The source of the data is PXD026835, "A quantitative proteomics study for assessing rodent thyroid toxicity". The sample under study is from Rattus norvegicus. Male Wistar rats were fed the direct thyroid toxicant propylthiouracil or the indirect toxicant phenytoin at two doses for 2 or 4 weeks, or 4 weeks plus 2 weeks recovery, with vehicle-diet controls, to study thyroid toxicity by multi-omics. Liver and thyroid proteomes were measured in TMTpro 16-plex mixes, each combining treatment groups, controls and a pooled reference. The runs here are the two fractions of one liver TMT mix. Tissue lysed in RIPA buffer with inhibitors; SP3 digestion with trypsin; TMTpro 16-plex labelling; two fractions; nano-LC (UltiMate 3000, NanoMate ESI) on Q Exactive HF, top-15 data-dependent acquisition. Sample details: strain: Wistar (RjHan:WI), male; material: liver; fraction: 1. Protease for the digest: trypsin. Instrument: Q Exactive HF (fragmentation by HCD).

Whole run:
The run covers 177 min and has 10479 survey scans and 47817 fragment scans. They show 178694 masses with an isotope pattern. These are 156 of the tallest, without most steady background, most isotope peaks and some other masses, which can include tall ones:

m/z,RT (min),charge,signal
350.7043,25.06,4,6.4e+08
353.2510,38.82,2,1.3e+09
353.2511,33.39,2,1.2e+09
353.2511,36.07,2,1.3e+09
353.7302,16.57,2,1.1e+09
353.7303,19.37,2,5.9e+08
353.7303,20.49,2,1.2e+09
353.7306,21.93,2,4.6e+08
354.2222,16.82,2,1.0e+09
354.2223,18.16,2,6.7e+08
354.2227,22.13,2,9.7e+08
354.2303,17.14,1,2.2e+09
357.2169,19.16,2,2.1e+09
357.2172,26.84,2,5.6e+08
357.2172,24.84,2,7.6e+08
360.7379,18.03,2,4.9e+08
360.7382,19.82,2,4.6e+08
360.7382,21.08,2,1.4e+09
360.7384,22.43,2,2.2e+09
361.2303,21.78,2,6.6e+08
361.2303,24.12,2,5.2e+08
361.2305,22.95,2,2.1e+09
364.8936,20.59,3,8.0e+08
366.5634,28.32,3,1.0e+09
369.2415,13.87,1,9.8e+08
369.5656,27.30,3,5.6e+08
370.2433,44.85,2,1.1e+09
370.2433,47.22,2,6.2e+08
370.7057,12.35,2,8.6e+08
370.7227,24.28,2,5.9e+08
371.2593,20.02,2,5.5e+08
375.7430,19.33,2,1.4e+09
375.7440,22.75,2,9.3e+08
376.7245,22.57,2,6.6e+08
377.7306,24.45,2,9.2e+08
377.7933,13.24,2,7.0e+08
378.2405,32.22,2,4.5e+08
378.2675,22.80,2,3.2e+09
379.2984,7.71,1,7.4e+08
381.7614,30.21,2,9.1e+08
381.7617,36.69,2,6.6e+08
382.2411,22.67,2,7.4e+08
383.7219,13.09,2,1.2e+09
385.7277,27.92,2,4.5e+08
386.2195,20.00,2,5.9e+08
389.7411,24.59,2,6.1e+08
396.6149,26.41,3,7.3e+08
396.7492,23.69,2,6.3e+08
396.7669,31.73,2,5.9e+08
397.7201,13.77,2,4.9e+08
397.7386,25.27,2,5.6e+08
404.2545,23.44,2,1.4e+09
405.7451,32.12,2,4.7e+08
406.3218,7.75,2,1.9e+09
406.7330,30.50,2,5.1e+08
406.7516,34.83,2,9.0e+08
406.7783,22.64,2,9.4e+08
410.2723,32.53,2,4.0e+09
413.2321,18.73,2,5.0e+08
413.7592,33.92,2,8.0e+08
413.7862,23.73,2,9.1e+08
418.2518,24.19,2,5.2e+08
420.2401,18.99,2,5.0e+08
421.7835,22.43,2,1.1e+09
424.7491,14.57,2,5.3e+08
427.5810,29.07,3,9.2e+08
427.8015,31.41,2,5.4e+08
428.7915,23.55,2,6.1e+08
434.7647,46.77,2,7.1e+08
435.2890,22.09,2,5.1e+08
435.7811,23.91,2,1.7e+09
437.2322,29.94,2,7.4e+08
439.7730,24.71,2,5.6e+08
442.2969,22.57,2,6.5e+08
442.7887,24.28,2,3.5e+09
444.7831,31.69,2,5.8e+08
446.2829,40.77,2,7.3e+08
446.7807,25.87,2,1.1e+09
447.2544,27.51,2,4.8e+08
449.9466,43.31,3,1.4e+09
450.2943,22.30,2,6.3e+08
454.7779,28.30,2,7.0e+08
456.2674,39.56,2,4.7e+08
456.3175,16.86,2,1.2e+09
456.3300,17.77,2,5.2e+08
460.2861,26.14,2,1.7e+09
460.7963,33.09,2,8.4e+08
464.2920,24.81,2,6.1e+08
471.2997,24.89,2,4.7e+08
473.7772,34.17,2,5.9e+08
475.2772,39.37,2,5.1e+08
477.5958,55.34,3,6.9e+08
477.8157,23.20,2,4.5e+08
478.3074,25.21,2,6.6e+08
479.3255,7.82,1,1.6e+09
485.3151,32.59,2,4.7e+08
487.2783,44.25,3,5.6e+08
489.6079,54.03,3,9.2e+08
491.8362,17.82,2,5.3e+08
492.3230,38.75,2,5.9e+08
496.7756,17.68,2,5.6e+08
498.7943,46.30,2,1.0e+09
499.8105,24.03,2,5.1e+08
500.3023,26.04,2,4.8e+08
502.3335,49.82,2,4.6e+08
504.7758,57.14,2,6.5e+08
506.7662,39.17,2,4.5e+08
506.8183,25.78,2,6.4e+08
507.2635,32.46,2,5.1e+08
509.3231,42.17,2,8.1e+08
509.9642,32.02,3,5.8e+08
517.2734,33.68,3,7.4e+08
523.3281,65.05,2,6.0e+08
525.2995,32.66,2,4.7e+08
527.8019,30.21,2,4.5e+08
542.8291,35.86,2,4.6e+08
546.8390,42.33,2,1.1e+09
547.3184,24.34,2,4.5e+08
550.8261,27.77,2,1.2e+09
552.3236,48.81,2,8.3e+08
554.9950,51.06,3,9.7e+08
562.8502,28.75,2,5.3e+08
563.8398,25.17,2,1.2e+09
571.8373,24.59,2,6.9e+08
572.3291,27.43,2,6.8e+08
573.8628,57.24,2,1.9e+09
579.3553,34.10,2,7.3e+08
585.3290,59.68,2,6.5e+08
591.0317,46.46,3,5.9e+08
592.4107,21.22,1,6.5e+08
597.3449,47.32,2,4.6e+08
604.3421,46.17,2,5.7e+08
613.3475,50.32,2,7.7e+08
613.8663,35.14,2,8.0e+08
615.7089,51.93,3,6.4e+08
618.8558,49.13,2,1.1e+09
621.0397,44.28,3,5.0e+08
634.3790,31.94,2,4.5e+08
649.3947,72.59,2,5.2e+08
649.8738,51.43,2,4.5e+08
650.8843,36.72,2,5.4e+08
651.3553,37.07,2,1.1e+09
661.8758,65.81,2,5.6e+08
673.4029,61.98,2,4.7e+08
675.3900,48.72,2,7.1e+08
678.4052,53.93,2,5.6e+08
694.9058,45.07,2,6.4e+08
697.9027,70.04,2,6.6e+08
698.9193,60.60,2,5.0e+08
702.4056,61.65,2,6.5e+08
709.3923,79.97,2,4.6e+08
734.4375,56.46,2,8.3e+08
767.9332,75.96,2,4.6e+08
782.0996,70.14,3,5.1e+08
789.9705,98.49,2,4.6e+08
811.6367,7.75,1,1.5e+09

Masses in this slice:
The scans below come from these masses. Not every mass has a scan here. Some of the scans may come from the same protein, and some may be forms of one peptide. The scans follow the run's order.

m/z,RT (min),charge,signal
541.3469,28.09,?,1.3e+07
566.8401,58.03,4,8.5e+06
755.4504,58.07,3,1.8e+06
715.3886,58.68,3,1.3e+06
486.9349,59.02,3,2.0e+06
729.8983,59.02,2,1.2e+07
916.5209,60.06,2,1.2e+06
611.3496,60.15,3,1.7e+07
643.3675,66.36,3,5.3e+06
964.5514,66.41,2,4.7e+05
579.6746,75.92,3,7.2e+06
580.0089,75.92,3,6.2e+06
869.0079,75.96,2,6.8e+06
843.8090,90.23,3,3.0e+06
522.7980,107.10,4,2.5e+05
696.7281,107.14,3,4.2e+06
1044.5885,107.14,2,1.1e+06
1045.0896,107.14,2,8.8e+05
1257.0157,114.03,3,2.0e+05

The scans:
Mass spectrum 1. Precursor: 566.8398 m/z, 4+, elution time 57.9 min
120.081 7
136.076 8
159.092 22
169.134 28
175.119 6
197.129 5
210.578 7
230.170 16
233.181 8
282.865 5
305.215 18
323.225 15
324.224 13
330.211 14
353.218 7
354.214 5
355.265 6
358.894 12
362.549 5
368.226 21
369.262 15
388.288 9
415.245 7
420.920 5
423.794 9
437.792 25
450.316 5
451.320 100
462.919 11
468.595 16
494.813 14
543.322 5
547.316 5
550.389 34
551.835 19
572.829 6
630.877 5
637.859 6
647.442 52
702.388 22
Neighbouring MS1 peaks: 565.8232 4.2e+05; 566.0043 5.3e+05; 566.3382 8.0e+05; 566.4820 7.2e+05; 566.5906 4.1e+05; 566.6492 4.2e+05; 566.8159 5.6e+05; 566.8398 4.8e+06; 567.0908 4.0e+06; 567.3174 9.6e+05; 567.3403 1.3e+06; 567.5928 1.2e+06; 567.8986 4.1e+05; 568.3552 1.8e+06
Annotation: 451.320 (y(1)) | 550.389 (y(2)) | 647.442 (y(3)) | 324.224 (y(3)^2) | 369.262 (b(1)^2) | 437.792 (b(2)^2) | 494.813 (b(3)^2) | 330.211 (b(3)^3) | 551.835 (b(4)^2) | 368.226 (b(4)^3) | 702.388 (b(6)^2) | 468.595 (b(6)^3) | 543.322 (b(4)-NH3^2) | 169.134 (int(PV-CO)) | 197.129 (int(PV)) | 159.092 (imm. W) | 305.215 (intact tag)
Suggested sequence: [TMTpro]-K[TMTpro]HNNWDLTPVK[TMTpro] [99%]

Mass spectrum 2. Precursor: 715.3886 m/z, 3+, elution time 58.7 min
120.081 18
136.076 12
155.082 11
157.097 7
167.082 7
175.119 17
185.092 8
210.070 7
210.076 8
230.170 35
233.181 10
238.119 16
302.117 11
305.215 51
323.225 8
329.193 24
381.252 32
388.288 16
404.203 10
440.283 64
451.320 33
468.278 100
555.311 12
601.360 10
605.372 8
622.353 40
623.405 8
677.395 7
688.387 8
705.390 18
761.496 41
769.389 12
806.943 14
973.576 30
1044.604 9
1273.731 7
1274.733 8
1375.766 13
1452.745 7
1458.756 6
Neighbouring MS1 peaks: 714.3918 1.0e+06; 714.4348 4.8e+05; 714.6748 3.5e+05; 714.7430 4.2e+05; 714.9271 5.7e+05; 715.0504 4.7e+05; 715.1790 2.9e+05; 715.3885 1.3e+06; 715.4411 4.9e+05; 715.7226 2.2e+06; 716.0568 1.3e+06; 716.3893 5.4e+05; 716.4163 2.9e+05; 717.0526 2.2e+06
Annotation: 175.119 (y(1)) | 329.193 (y(3)) | 761.496 (y(4)) | 381.252 (y(4)^2) | 973.576 (y(6)) | 1044.604 (y(7)) | 1375.766 (y(10)) | 688.387 (y(10)^2) | 468.278 (b(1)) | 622.353 (b(3)) | 769.389 (b(4)) | 705.390 (b(4)-CH4SO) | 440.283 (a(1)) | 155.082 (int(PG)) | 157.097 (int(PS-CO)) | 167.082 (int(PS-H2O)) | 185.092 (int(PS)) | 302.117 (int(PGM[Oxidation])) | 120.081 (imm. F) | 136.076 (imm. Y) | 305.215 (intact tag)
Suggested sequence: [TMTpro]-YPGM[Oxidation]PSFAPDK[TMTpro]PGR [99%]

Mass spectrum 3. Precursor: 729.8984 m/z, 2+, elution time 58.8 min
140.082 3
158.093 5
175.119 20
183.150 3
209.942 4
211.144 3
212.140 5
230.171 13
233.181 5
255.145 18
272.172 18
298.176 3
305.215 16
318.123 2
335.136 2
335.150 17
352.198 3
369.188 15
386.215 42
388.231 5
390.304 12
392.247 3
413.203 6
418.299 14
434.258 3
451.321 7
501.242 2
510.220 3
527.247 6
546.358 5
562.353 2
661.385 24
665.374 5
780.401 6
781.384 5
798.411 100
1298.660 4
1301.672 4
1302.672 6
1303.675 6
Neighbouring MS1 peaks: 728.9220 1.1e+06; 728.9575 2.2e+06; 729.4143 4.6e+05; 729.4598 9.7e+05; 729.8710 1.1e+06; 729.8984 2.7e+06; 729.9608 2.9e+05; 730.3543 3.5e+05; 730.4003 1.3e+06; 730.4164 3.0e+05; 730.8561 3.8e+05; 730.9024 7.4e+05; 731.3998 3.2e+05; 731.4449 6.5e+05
Annotation: 175.119 (y(1)) | 272.172 (y(2)) | 386.215 (y(3)) | 501.242 (y(4)) | 798.411 (y(7)) | 418.299 (b(1)) | 546.358 (b(2)) | 661.385 (b(3)) | 158.093 (y(1)-NH3) | 255.145 (y(2)-NH3) | 369.188 (y(3)-NH3) | 780.401 (y(7)-H2O) | 781.384 (y(7)-NH3) | 390.304 (a(1)) | 183.150 (int(PL-CO)) | 211.144 (int(PL)) | 298.176 (int(PLS)) | 413.203 (int(DPLS)) | 527.247 (int(PLSDN)) | 305.215 (intact tag)
Suggested sequence: [TMTpro]-IQDPLSDNPR [99%]

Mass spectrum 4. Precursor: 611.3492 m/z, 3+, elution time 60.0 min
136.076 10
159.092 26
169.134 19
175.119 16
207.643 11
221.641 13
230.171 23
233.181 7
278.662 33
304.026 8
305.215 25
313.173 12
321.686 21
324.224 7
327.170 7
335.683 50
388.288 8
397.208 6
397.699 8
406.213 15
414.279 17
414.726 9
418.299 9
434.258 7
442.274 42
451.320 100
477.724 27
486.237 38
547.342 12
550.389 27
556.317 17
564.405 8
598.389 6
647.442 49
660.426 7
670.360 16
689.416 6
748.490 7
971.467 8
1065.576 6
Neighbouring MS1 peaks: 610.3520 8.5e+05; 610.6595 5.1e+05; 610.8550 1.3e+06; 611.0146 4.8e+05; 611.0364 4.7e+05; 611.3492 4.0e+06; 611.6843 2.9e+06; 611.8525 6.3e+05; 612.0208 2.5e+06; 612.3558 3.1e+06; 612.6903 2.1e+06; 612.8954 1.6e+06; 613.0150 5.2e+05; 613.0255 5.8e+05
Compared with scan 1, the neutral mass is about 432.30 Da lighter. Recurring here: that scan's y(1), y(2), y(3) and y(3)^2. Shifted by that mass, divided by the ion's charge: scan 1's b(2)^2 to 221.641 (b(1)^2 here), b(3)^2 to 278.662 (b(2)^2 here), b(4)^2 to 335.683 (b(3)^2 here), b(6)^2 to 486.237 (b(5)^2 here).
Annotation: 451.320 (y(1)) | 550.389 (y(2)) | 647.442 (y(3)) | 324.224 (y(3)^2) | 748.490 (y(4)) | 442.274 (b(1)) | 221.641 (b(1)^2) | 556.317 (b(2)) | 278.662 (b(2)^2) | 670.360 (b(3)) | 335.683 (b(3)^2) | 971.467 (b(5)) | 486.237 (b(5)^2) | 327.170 (b(3)-NH3^2) | 477.724 (b(5)-NH3^2) | 414.279 (a(1)) | 159.092 (imm. W) | 305.215 (intact tag)
Suggested sequence: [TMTpro]-HNNWDLTPVK[TMTpro] [99%]

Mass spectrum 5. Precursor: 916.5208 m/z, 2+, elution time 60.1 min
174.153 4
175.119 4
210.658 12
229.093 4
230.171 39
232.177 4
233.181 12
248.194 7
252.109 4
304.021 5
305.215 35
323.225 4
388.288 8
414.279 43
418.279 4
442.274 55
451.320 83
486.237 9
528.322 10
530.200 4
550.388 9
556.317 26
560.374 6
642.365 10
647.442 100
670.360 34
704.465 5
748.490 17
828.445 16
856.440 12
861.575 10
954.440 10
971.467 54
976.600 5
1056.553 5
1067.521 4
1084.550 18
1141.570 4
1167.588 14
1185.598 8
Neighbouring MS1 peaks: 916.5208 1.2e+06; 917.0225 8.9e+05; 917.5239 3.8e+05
The same neutral mass as scan 4, at another charge and at about the same time. The peaks in common include that scan's b(2), b(3), b(5), b(5)^2, y(1), y(2), y(3) and y(4).
Annotation: 451.320 (y(1)) | 550.388 (y(2)) | 647.442 (y(3)) | 748.490 (y(4)) | 861.575 (y(5)) | 976.600 (y(6)) | 442.274 (b(1)) | 556.317 (b(2)) | 670.360 (b(3)) | 856.440 (b(4)) | 971.467 (b(5)) | 486.237 (b(5)^2) | 1084.550 (b(6)) | 1185.598 (b(7)) | 954.440 (b(5)-NH3) | 1067.521 (b(6)-NH3) | 1167.588 (b(7)-H2O) | 414.279 (a(1)) | 528.322 (a(2)) | 642.365 (a(3)) | 828.445 (a(4)) | 1056.553 (a(6)) | 229.093 (int(NN)) | 530.200 (int(NNWD)) | 305.215 (intact tag)
Suggested sequence: [TMTpro]-HNNWDLTPVK[TMTpro] [99%]

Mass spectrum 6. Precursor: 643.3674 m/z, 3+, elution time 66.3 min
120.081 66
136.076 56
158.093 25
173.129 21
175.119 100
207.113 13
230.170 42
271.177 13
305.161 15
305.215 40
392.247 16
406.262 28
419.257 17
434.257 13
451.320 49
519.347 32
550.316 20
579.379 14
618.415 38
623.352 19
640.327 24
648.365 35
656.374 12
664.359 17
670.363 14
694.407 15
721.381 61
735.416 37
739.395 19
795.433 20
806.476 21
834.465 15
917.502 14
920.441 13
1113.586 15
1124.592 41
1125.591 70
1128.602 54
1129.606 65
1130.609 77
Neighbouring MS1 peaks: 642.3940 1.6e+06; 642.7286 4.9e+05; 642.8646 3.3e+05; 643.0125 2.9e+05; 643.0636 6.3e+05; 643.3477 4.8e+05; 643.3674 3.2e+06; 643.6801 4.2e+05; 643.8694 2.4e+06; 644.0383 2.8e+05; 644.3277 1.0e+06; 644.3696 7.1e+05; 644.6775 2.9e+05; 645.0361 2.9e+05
Annotation: 451.320 (y(1)) | 579.379 (y(2)) | 694.407 (y(3)) | 392.247 (b(1)) | 550.316 (b(3)) | 664.359 (b(4)) | 721.381 (b(5)) | 834.465 (b(6)) | 917.502 (b(7)-H2O) | 806.476 (a(6)) | 305.215 (intact tag)
Suggested sequence: [TMTpro]-SSANGITVSLDQK[TMTpro] [99%]

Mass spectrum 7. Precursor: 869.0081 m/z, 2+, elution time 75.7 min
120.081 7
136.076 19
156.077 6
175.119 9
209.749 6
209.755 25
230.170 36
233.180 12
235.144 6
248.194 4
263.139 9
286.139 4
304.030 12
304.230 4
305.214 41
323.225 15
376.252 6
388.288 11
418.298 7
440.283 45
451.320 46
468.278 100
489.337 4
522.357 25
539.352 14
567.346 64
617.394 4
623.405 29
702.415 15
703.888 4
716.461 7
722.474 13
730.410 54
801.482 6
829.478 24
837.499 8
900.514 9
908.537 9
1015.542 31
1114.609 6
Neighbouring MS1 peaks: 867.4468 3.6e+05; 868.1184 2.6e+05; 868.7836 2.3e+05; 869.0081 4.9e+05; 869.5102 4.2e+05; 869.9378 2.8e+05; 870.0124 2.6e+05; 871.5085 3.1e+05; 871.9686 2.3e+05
Annotation: 451.320 (y(1)) | 522.357 (y(2)) | 623.405 (y(3)) | 722.474 (y(4)) | 837.499 (y(5)) | 908.537 (y(6)) | 468.278 (b(1)) | 567.346 (b(2)) | 730.410 (b(3)) | 829.478 (b(4)) | 900.514 (b(5)) | 1015.542 (b(6)) | 1114.609 (b(7)) | 440.283 (a(1)) | 539.352 (a(2)) | 702.415 (a(3)) | 801.482 (a(4)) | 235.144 (int(VY-CO)) | 263.139 (int(VY)) | 286.139 (int(VAD)) | 136.076 (imm. Y) | 305.214 (intact tag)
Suggested sequence: [TMTpro]-YVYVADVTAK[TMTpro] [99%]

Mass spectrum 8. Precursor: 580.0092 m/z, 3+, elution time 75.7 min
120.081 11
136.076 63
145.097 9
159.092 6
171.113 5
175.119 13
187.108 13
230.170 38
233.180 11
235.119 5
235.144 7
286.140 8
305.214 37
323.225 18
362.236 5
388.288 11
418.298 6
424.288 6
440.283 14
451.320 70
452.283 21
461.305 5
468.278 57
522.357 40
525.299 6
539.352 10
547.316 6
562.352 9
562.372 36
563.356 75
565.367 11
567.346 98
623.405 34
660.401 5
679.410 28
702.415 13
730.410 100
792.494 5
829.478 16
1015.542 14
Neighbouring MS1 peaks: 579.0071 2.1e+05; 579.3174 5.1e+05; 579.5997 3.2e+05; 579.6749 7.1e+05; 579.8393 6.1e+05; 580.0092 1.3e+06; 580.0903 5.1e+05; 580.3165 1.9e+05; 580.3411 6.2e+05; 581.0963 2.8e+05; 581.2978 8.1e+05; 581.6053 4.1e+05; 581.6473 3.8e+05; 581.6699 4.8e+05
Annotation: 451.320 (y(1)) | 522.357 (y(2)) | 623.405 (y(3)) | 468.278 (b(1)) | 567.346 (b(2)) | 730.410 (b(3)) | 829.478 (b(4)) | 1015.542 (b(6)) | 440.283 (a(1)) | 539.352 (a(2)) | 702.415 (a(3)) | 171.113 (int(VA)) | 286.140 (int(VAD)) | 136.076 (imm. Y) | 305.214 (intact tag)
Suggested sequence: [TMTpro]-YVYVADVTAK[TMTpro] isolated at M+1 [99%]

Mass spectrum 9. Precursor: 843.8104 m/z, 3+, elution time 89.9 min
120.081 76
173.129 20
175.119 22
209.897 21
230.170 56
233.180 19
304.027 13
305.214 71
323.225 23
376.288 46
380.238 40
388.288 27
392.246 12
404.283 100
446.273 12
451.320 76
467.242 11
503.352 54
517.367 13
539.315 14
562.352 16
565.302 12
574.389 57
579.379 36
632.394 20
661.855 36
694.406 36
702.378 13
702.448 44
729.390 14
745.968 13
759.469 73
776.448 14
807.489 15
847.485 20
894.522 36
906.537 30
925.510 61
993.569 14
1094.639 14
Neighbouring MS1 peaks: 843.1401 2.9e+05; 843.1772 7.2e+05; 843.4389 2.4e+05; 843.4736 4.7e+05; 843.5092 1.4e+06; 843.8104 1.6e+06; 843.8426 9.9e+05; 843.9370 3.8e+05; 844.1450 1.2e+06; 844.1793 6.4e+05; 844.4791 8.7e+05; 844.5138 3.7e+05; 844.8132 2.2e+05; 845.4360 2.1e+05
Against scan 6, this peptide measures about 601.33 Da heavier. Shared peaks include scan 6's y(1), y(2) and y(3). Moved by the same mass: scan 6's b(1) to 993.569 (b(7) here).
Annotation: 451.320 (y(1)) | 579.379 (y(2)) | 694.406 (y(3)) | 807.489 (y(4)) | 894.522 (y(5)) | 1094.639 (y(7)) | 404.283 (b(1)) | 503.352 (b(2)) | 574.389 (b(3)) | 702.448 (b(4)) | 759.469 (b(5)) | 906.537 (b(6)) | 993.569 (b(7)) | 562.352 (y(2)-NH3) | 539.315 (y(7)-NH3^2) | 376.288 (a(1)) | 120.081 (imm. F) | 305.214 (intact tag)
Suggested sequence: [TMTpro]-VVAQGFSSANGITVSLDQK[TMTpro] [99%]
Likely also present: [TMTpro]-VLDSGAPIK[TMTpro]IPVGPETLGR (3+), giving 175.119 (y(1)) | 446.273 (y(4)) | 517.367 (b(2)) | 632.394 (b(3)) | 729.390 (y(7)) | 776.448 (b(5)) | 847.485 (b(6)) | 925.510 (y(9))

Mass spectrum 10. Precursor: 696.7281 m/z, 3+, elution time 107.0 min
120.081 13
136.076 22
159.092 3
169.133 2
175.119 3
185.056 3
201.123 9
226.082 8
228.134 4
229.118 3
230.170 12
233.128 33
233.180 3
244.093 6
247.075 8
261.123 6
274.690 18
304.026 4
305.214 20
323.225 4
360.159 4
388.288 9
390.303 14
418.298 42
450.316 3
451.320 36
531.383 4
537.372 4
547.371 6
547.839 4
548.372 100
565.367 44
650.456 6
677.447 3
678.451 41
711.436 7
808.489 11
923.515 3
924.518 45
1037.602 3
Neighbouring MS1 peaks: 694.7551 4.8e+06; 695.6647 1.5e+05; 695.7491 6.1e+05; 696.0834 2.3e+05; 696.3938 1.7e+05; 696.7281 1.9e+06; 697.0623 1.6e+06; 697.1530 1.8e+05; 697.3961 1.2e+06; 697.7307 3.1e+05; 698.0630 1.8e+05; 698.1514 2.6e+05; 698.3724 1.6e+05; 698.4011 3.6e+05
Annotation: 451.320 (y(1)) | 548.372 (y(2)) | 274.690 (y(2)^2) | 711.436 (y(3)) | 808.489 (y(4)) | 418.298 (b(1)) | 565.367 (b(2)) | 678.451 (b(3)) | 924.518 (b(5)) | 1037.602 (b(6)) | 390.303 (a(1)) | 537.372 (a(2)) | 650.456 (a(3)) | 201.123 (int(DL-CO)) | 226.082 (int(NE-H2O)) | 228.134 (int(LN)) | 229.118 (int(DL)) | 233.128 (int(PY-CO)) | 244.093 (int(NE)) | 247.075 (int(MD)) | 261.123 (int(PY)) | 360.159 (int(LMD)) | 120.081 (imm. F) | 136.076 (imm. Y) | 305.214 (intact tag)
Suggested sequence: [TMTpro]-IFLMDLNEPYPK[TMTpro] [99%]

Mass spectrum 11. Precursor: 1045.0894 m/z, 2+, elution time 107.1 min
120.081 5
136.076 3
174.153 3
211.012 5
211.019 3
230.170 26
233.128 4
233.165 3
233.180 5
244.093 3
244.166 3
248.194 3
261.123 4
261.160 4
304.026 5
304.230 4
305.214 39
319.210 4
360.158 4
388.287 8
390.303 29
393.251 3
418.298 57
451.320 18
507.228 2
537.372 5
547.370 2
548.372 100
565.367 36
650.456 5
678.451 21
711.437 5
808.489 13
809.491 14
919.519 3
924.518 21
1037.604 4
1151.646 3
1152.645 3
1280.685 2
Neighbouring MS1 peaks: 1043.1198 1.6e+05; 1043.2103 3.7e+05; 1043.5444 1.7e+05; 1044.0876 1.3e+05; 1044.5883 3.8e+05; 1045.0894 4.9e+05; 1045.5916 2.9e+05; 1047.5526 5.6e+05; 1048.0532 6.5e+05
Annotation: 451.320 (y(1)) | 548.372 (y(2)) | 711.437 (y(3)) | 808.489 (y(4)) | 418.298 (b(1)) | 565.367 (b(2)) | 678.451 (b(3)) | 809.491 (b(4)) | 924.518 (b(5)) | 1037.604 (b(6)) | 1151.646 (b(7)) | 1280.685 (b(8)) | 919.519 (y(5)-H2O) | 390.303 (a(1)) | 537.372 (a(2)) | 650.456 (a(3)) | 233.128 (int(PY-CO)) | 233.165 (int(FL-CO)) | 244.093 (int(NE)) | 261.123 (int(PY)) | 261.160 (int(FL)) | 360.158 (int(LMD)) | 507.228 (int(FLMD)) | 120.081 (imm. F) | 136.076 (imm. Y) | 305.214 (intact tag) | 1152.645 (b(7) 13C)
Suggested sequence: [TMTpro]-IFLMDLNEPYPK[TMTpro] isolated at M+1 [99%]

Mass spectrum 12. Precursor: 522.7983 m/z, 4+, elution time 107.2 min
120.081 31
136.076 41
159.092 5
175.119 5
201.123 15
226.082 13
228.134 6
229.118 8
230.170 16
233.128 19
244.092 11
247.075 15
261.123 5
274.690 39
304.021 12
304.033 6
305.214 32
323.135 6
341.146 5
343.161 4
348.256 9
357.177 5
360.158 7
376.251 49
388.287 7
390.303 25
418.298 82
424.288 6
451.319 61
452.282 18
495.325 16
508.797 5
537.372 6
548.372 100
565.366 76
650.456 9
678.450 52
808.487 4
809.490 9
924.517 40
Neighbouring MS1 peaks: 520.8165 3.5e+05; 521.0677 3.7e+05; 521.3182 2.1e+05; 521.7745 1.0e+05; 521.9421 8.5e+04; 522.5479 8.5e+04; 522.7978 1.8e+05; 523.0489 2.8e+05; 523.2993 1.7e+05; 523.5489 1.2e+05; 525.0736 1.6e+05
The same neutral mass as scan 10, at another charge and at about the same time. The peaks in common include that scan's b(1), b(2), b(3), b(5), y(1), y(2), y(2)^2 and y(4).
Annotation: 451.319 (y(1)) | 548.372 (y(2)) | 274.690 (y(2)^2) | 808.487 (y(4)) | 418.298 (b(1)) | 565.366 (b(2)) | 678.450 (b(3)) | 809.490 (b(4)) | 924.517 (b(5)) | 390.303 (a(1)) | 537.372 (a(2)) | 650.456 (a(3)) | 201.123 (int(DL-CO)) | 226.082 (int(NE-H2O)) | 228.134 (int(LN)) | 229.118 (int(DL)) | 233.128 (int(PY-CO)) | 244.092 (int(NE)) | 247.075 (int(MD)) | 261.123 (int(PY)) | 323.135 (int(NEP-H2O)) | 341.146 (int(NEP)) | 343.161 (int(DLN)) | 357.177 (int(LNE)) | 360.158 (int(LMD)) | 120.081 (imm. F) | 136.076 (imm. Y) | 305.214 (intact tag)
Suggested sequence: [TMTpro]-IFLMDLNEPYPK[TMTpro] [99%]

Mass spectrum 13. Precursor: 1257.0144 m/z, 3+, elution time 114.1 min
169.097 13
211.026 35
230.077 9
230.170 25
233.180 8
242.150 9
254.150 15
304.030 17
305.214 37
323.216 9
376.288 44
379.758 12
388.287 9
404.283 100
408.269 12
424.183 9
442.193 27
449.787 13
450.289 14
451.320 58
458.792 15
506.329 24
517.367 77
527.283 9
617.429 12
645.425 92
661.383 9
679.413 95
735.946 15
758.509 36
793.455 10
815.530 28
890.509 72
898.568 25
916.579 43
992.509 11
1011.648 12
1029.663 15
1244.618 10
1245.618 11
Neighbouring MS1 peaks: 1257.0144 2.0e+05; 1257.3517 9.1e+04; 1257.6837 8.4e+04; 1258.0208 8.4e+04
Annotation: 451.320 (y(1)) | 679.413 (y(3)) | 793.455 (y(4)) | 890.509 (y(5)) | 1244.618 (y(8)) | 404.283 (b(1)) | 517.367 (b(2)) | 645.425 (b(3)) | 758.509 (b(4)) | 815.530 (b(5)) | 916.579 (b(6)) | 1029.663 (b(7)) | 898.568 (b(6)-H2O) | 1011.648 (b(7)-H2O) | 376.288 (a(1)) | 617.429 (a(3)) | 169.097 (int(PA)) | 230.077 (int(DN)) | 242.150 (int(IQ)) | 442.193 (int(PATGD)) | 305.214 (intact tag) | 1245.618 (y(8) 13C)
Suggested sequence: [TMTpro]-VIQLGTLVDNLTVDPATGDILAGC[Carbamidomethyl]HPNPMK[TMTpro] isolated at M+1 [85%]

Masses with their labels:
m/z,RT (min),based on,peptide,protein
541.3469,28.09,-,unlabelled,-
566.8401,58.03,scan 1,[TMTpro]-K[TMTpro]HNNWDLTPVK[TMTpro],Pon3
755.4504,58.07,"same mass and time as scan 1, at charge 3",[TMTpro]-K[TMTpro]HNNWDLTPVK[TMTpro],Pon3
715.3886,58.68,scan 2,[TMTpro]-YPGM[Oxidation]PSFAPDK[TMTpro]PGR,Pon3
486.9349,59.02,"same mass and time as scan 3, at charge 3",[TMTpro]-IQDPLSDNPR,Pon3
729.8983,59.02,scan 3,[TMTpro]-IQDPLSDNPR,Pon3
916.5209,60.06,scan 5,[TMTpro]-HNNWDLTPVK[TMTpro],Pon3
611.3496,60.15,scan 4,[TMTpro]-HNNWDLTPVK[TMTpro],Pon3
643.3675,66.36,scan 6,[TMTpro]-SSANGITVSLDQK[TMTpro],Pon3
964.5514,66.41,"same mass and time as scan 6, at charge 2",[TMTpro]-SSANGITVSLDQK[TMTpro],Pon3
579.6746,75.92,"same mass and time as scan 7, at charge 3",[TMTpro]-YVYVADVTAK[TMTpro],Pon3
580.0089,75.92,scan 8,[TMTpro]-YVYVADVTAK[TMTpro] isolated at M+1,Pon3
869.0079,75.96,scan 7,[TMTpro]-YVYVADVTAK[TMTpro],Pon3
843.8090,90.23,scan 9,[TMTpro]-VVAQGFSSANGITVSLDQK[TMTpro],Pon3
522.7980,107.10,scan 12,[TMTpro]-IFLMDLNEPYPK[TMTpro],Pon3
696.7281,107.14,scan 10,[TMTpro]-IFLMDLNEPYPK[TMTpro],Pon3
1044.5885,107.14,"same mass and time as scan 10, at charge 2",[TMTpro]-IFLMDLNEPYPK[TMTpro],Pon3
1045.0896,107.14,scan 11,[TMTpro]-IFLMDLNEPYPK[TMTpro] isolated at M+1,Pon3
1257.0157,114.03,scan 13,[TMTpro]-VIQLGTLVDNLTVDPATGDILAGC[Carbamidomethyl]HPNPMK[TMTpro] isolated at M+1,Pon3

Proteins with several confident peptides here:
- Scans 1, 2, 3, 4, 5, 6, 7, 8, 9, 10, 11, 12 and 13: 9 peptides of Serum paraoxonase/lactonase 3 (Pon3, Q68FP2). These scans cover residues 71-96, 214-242, 249-289 and 306-315 of its 354 residues.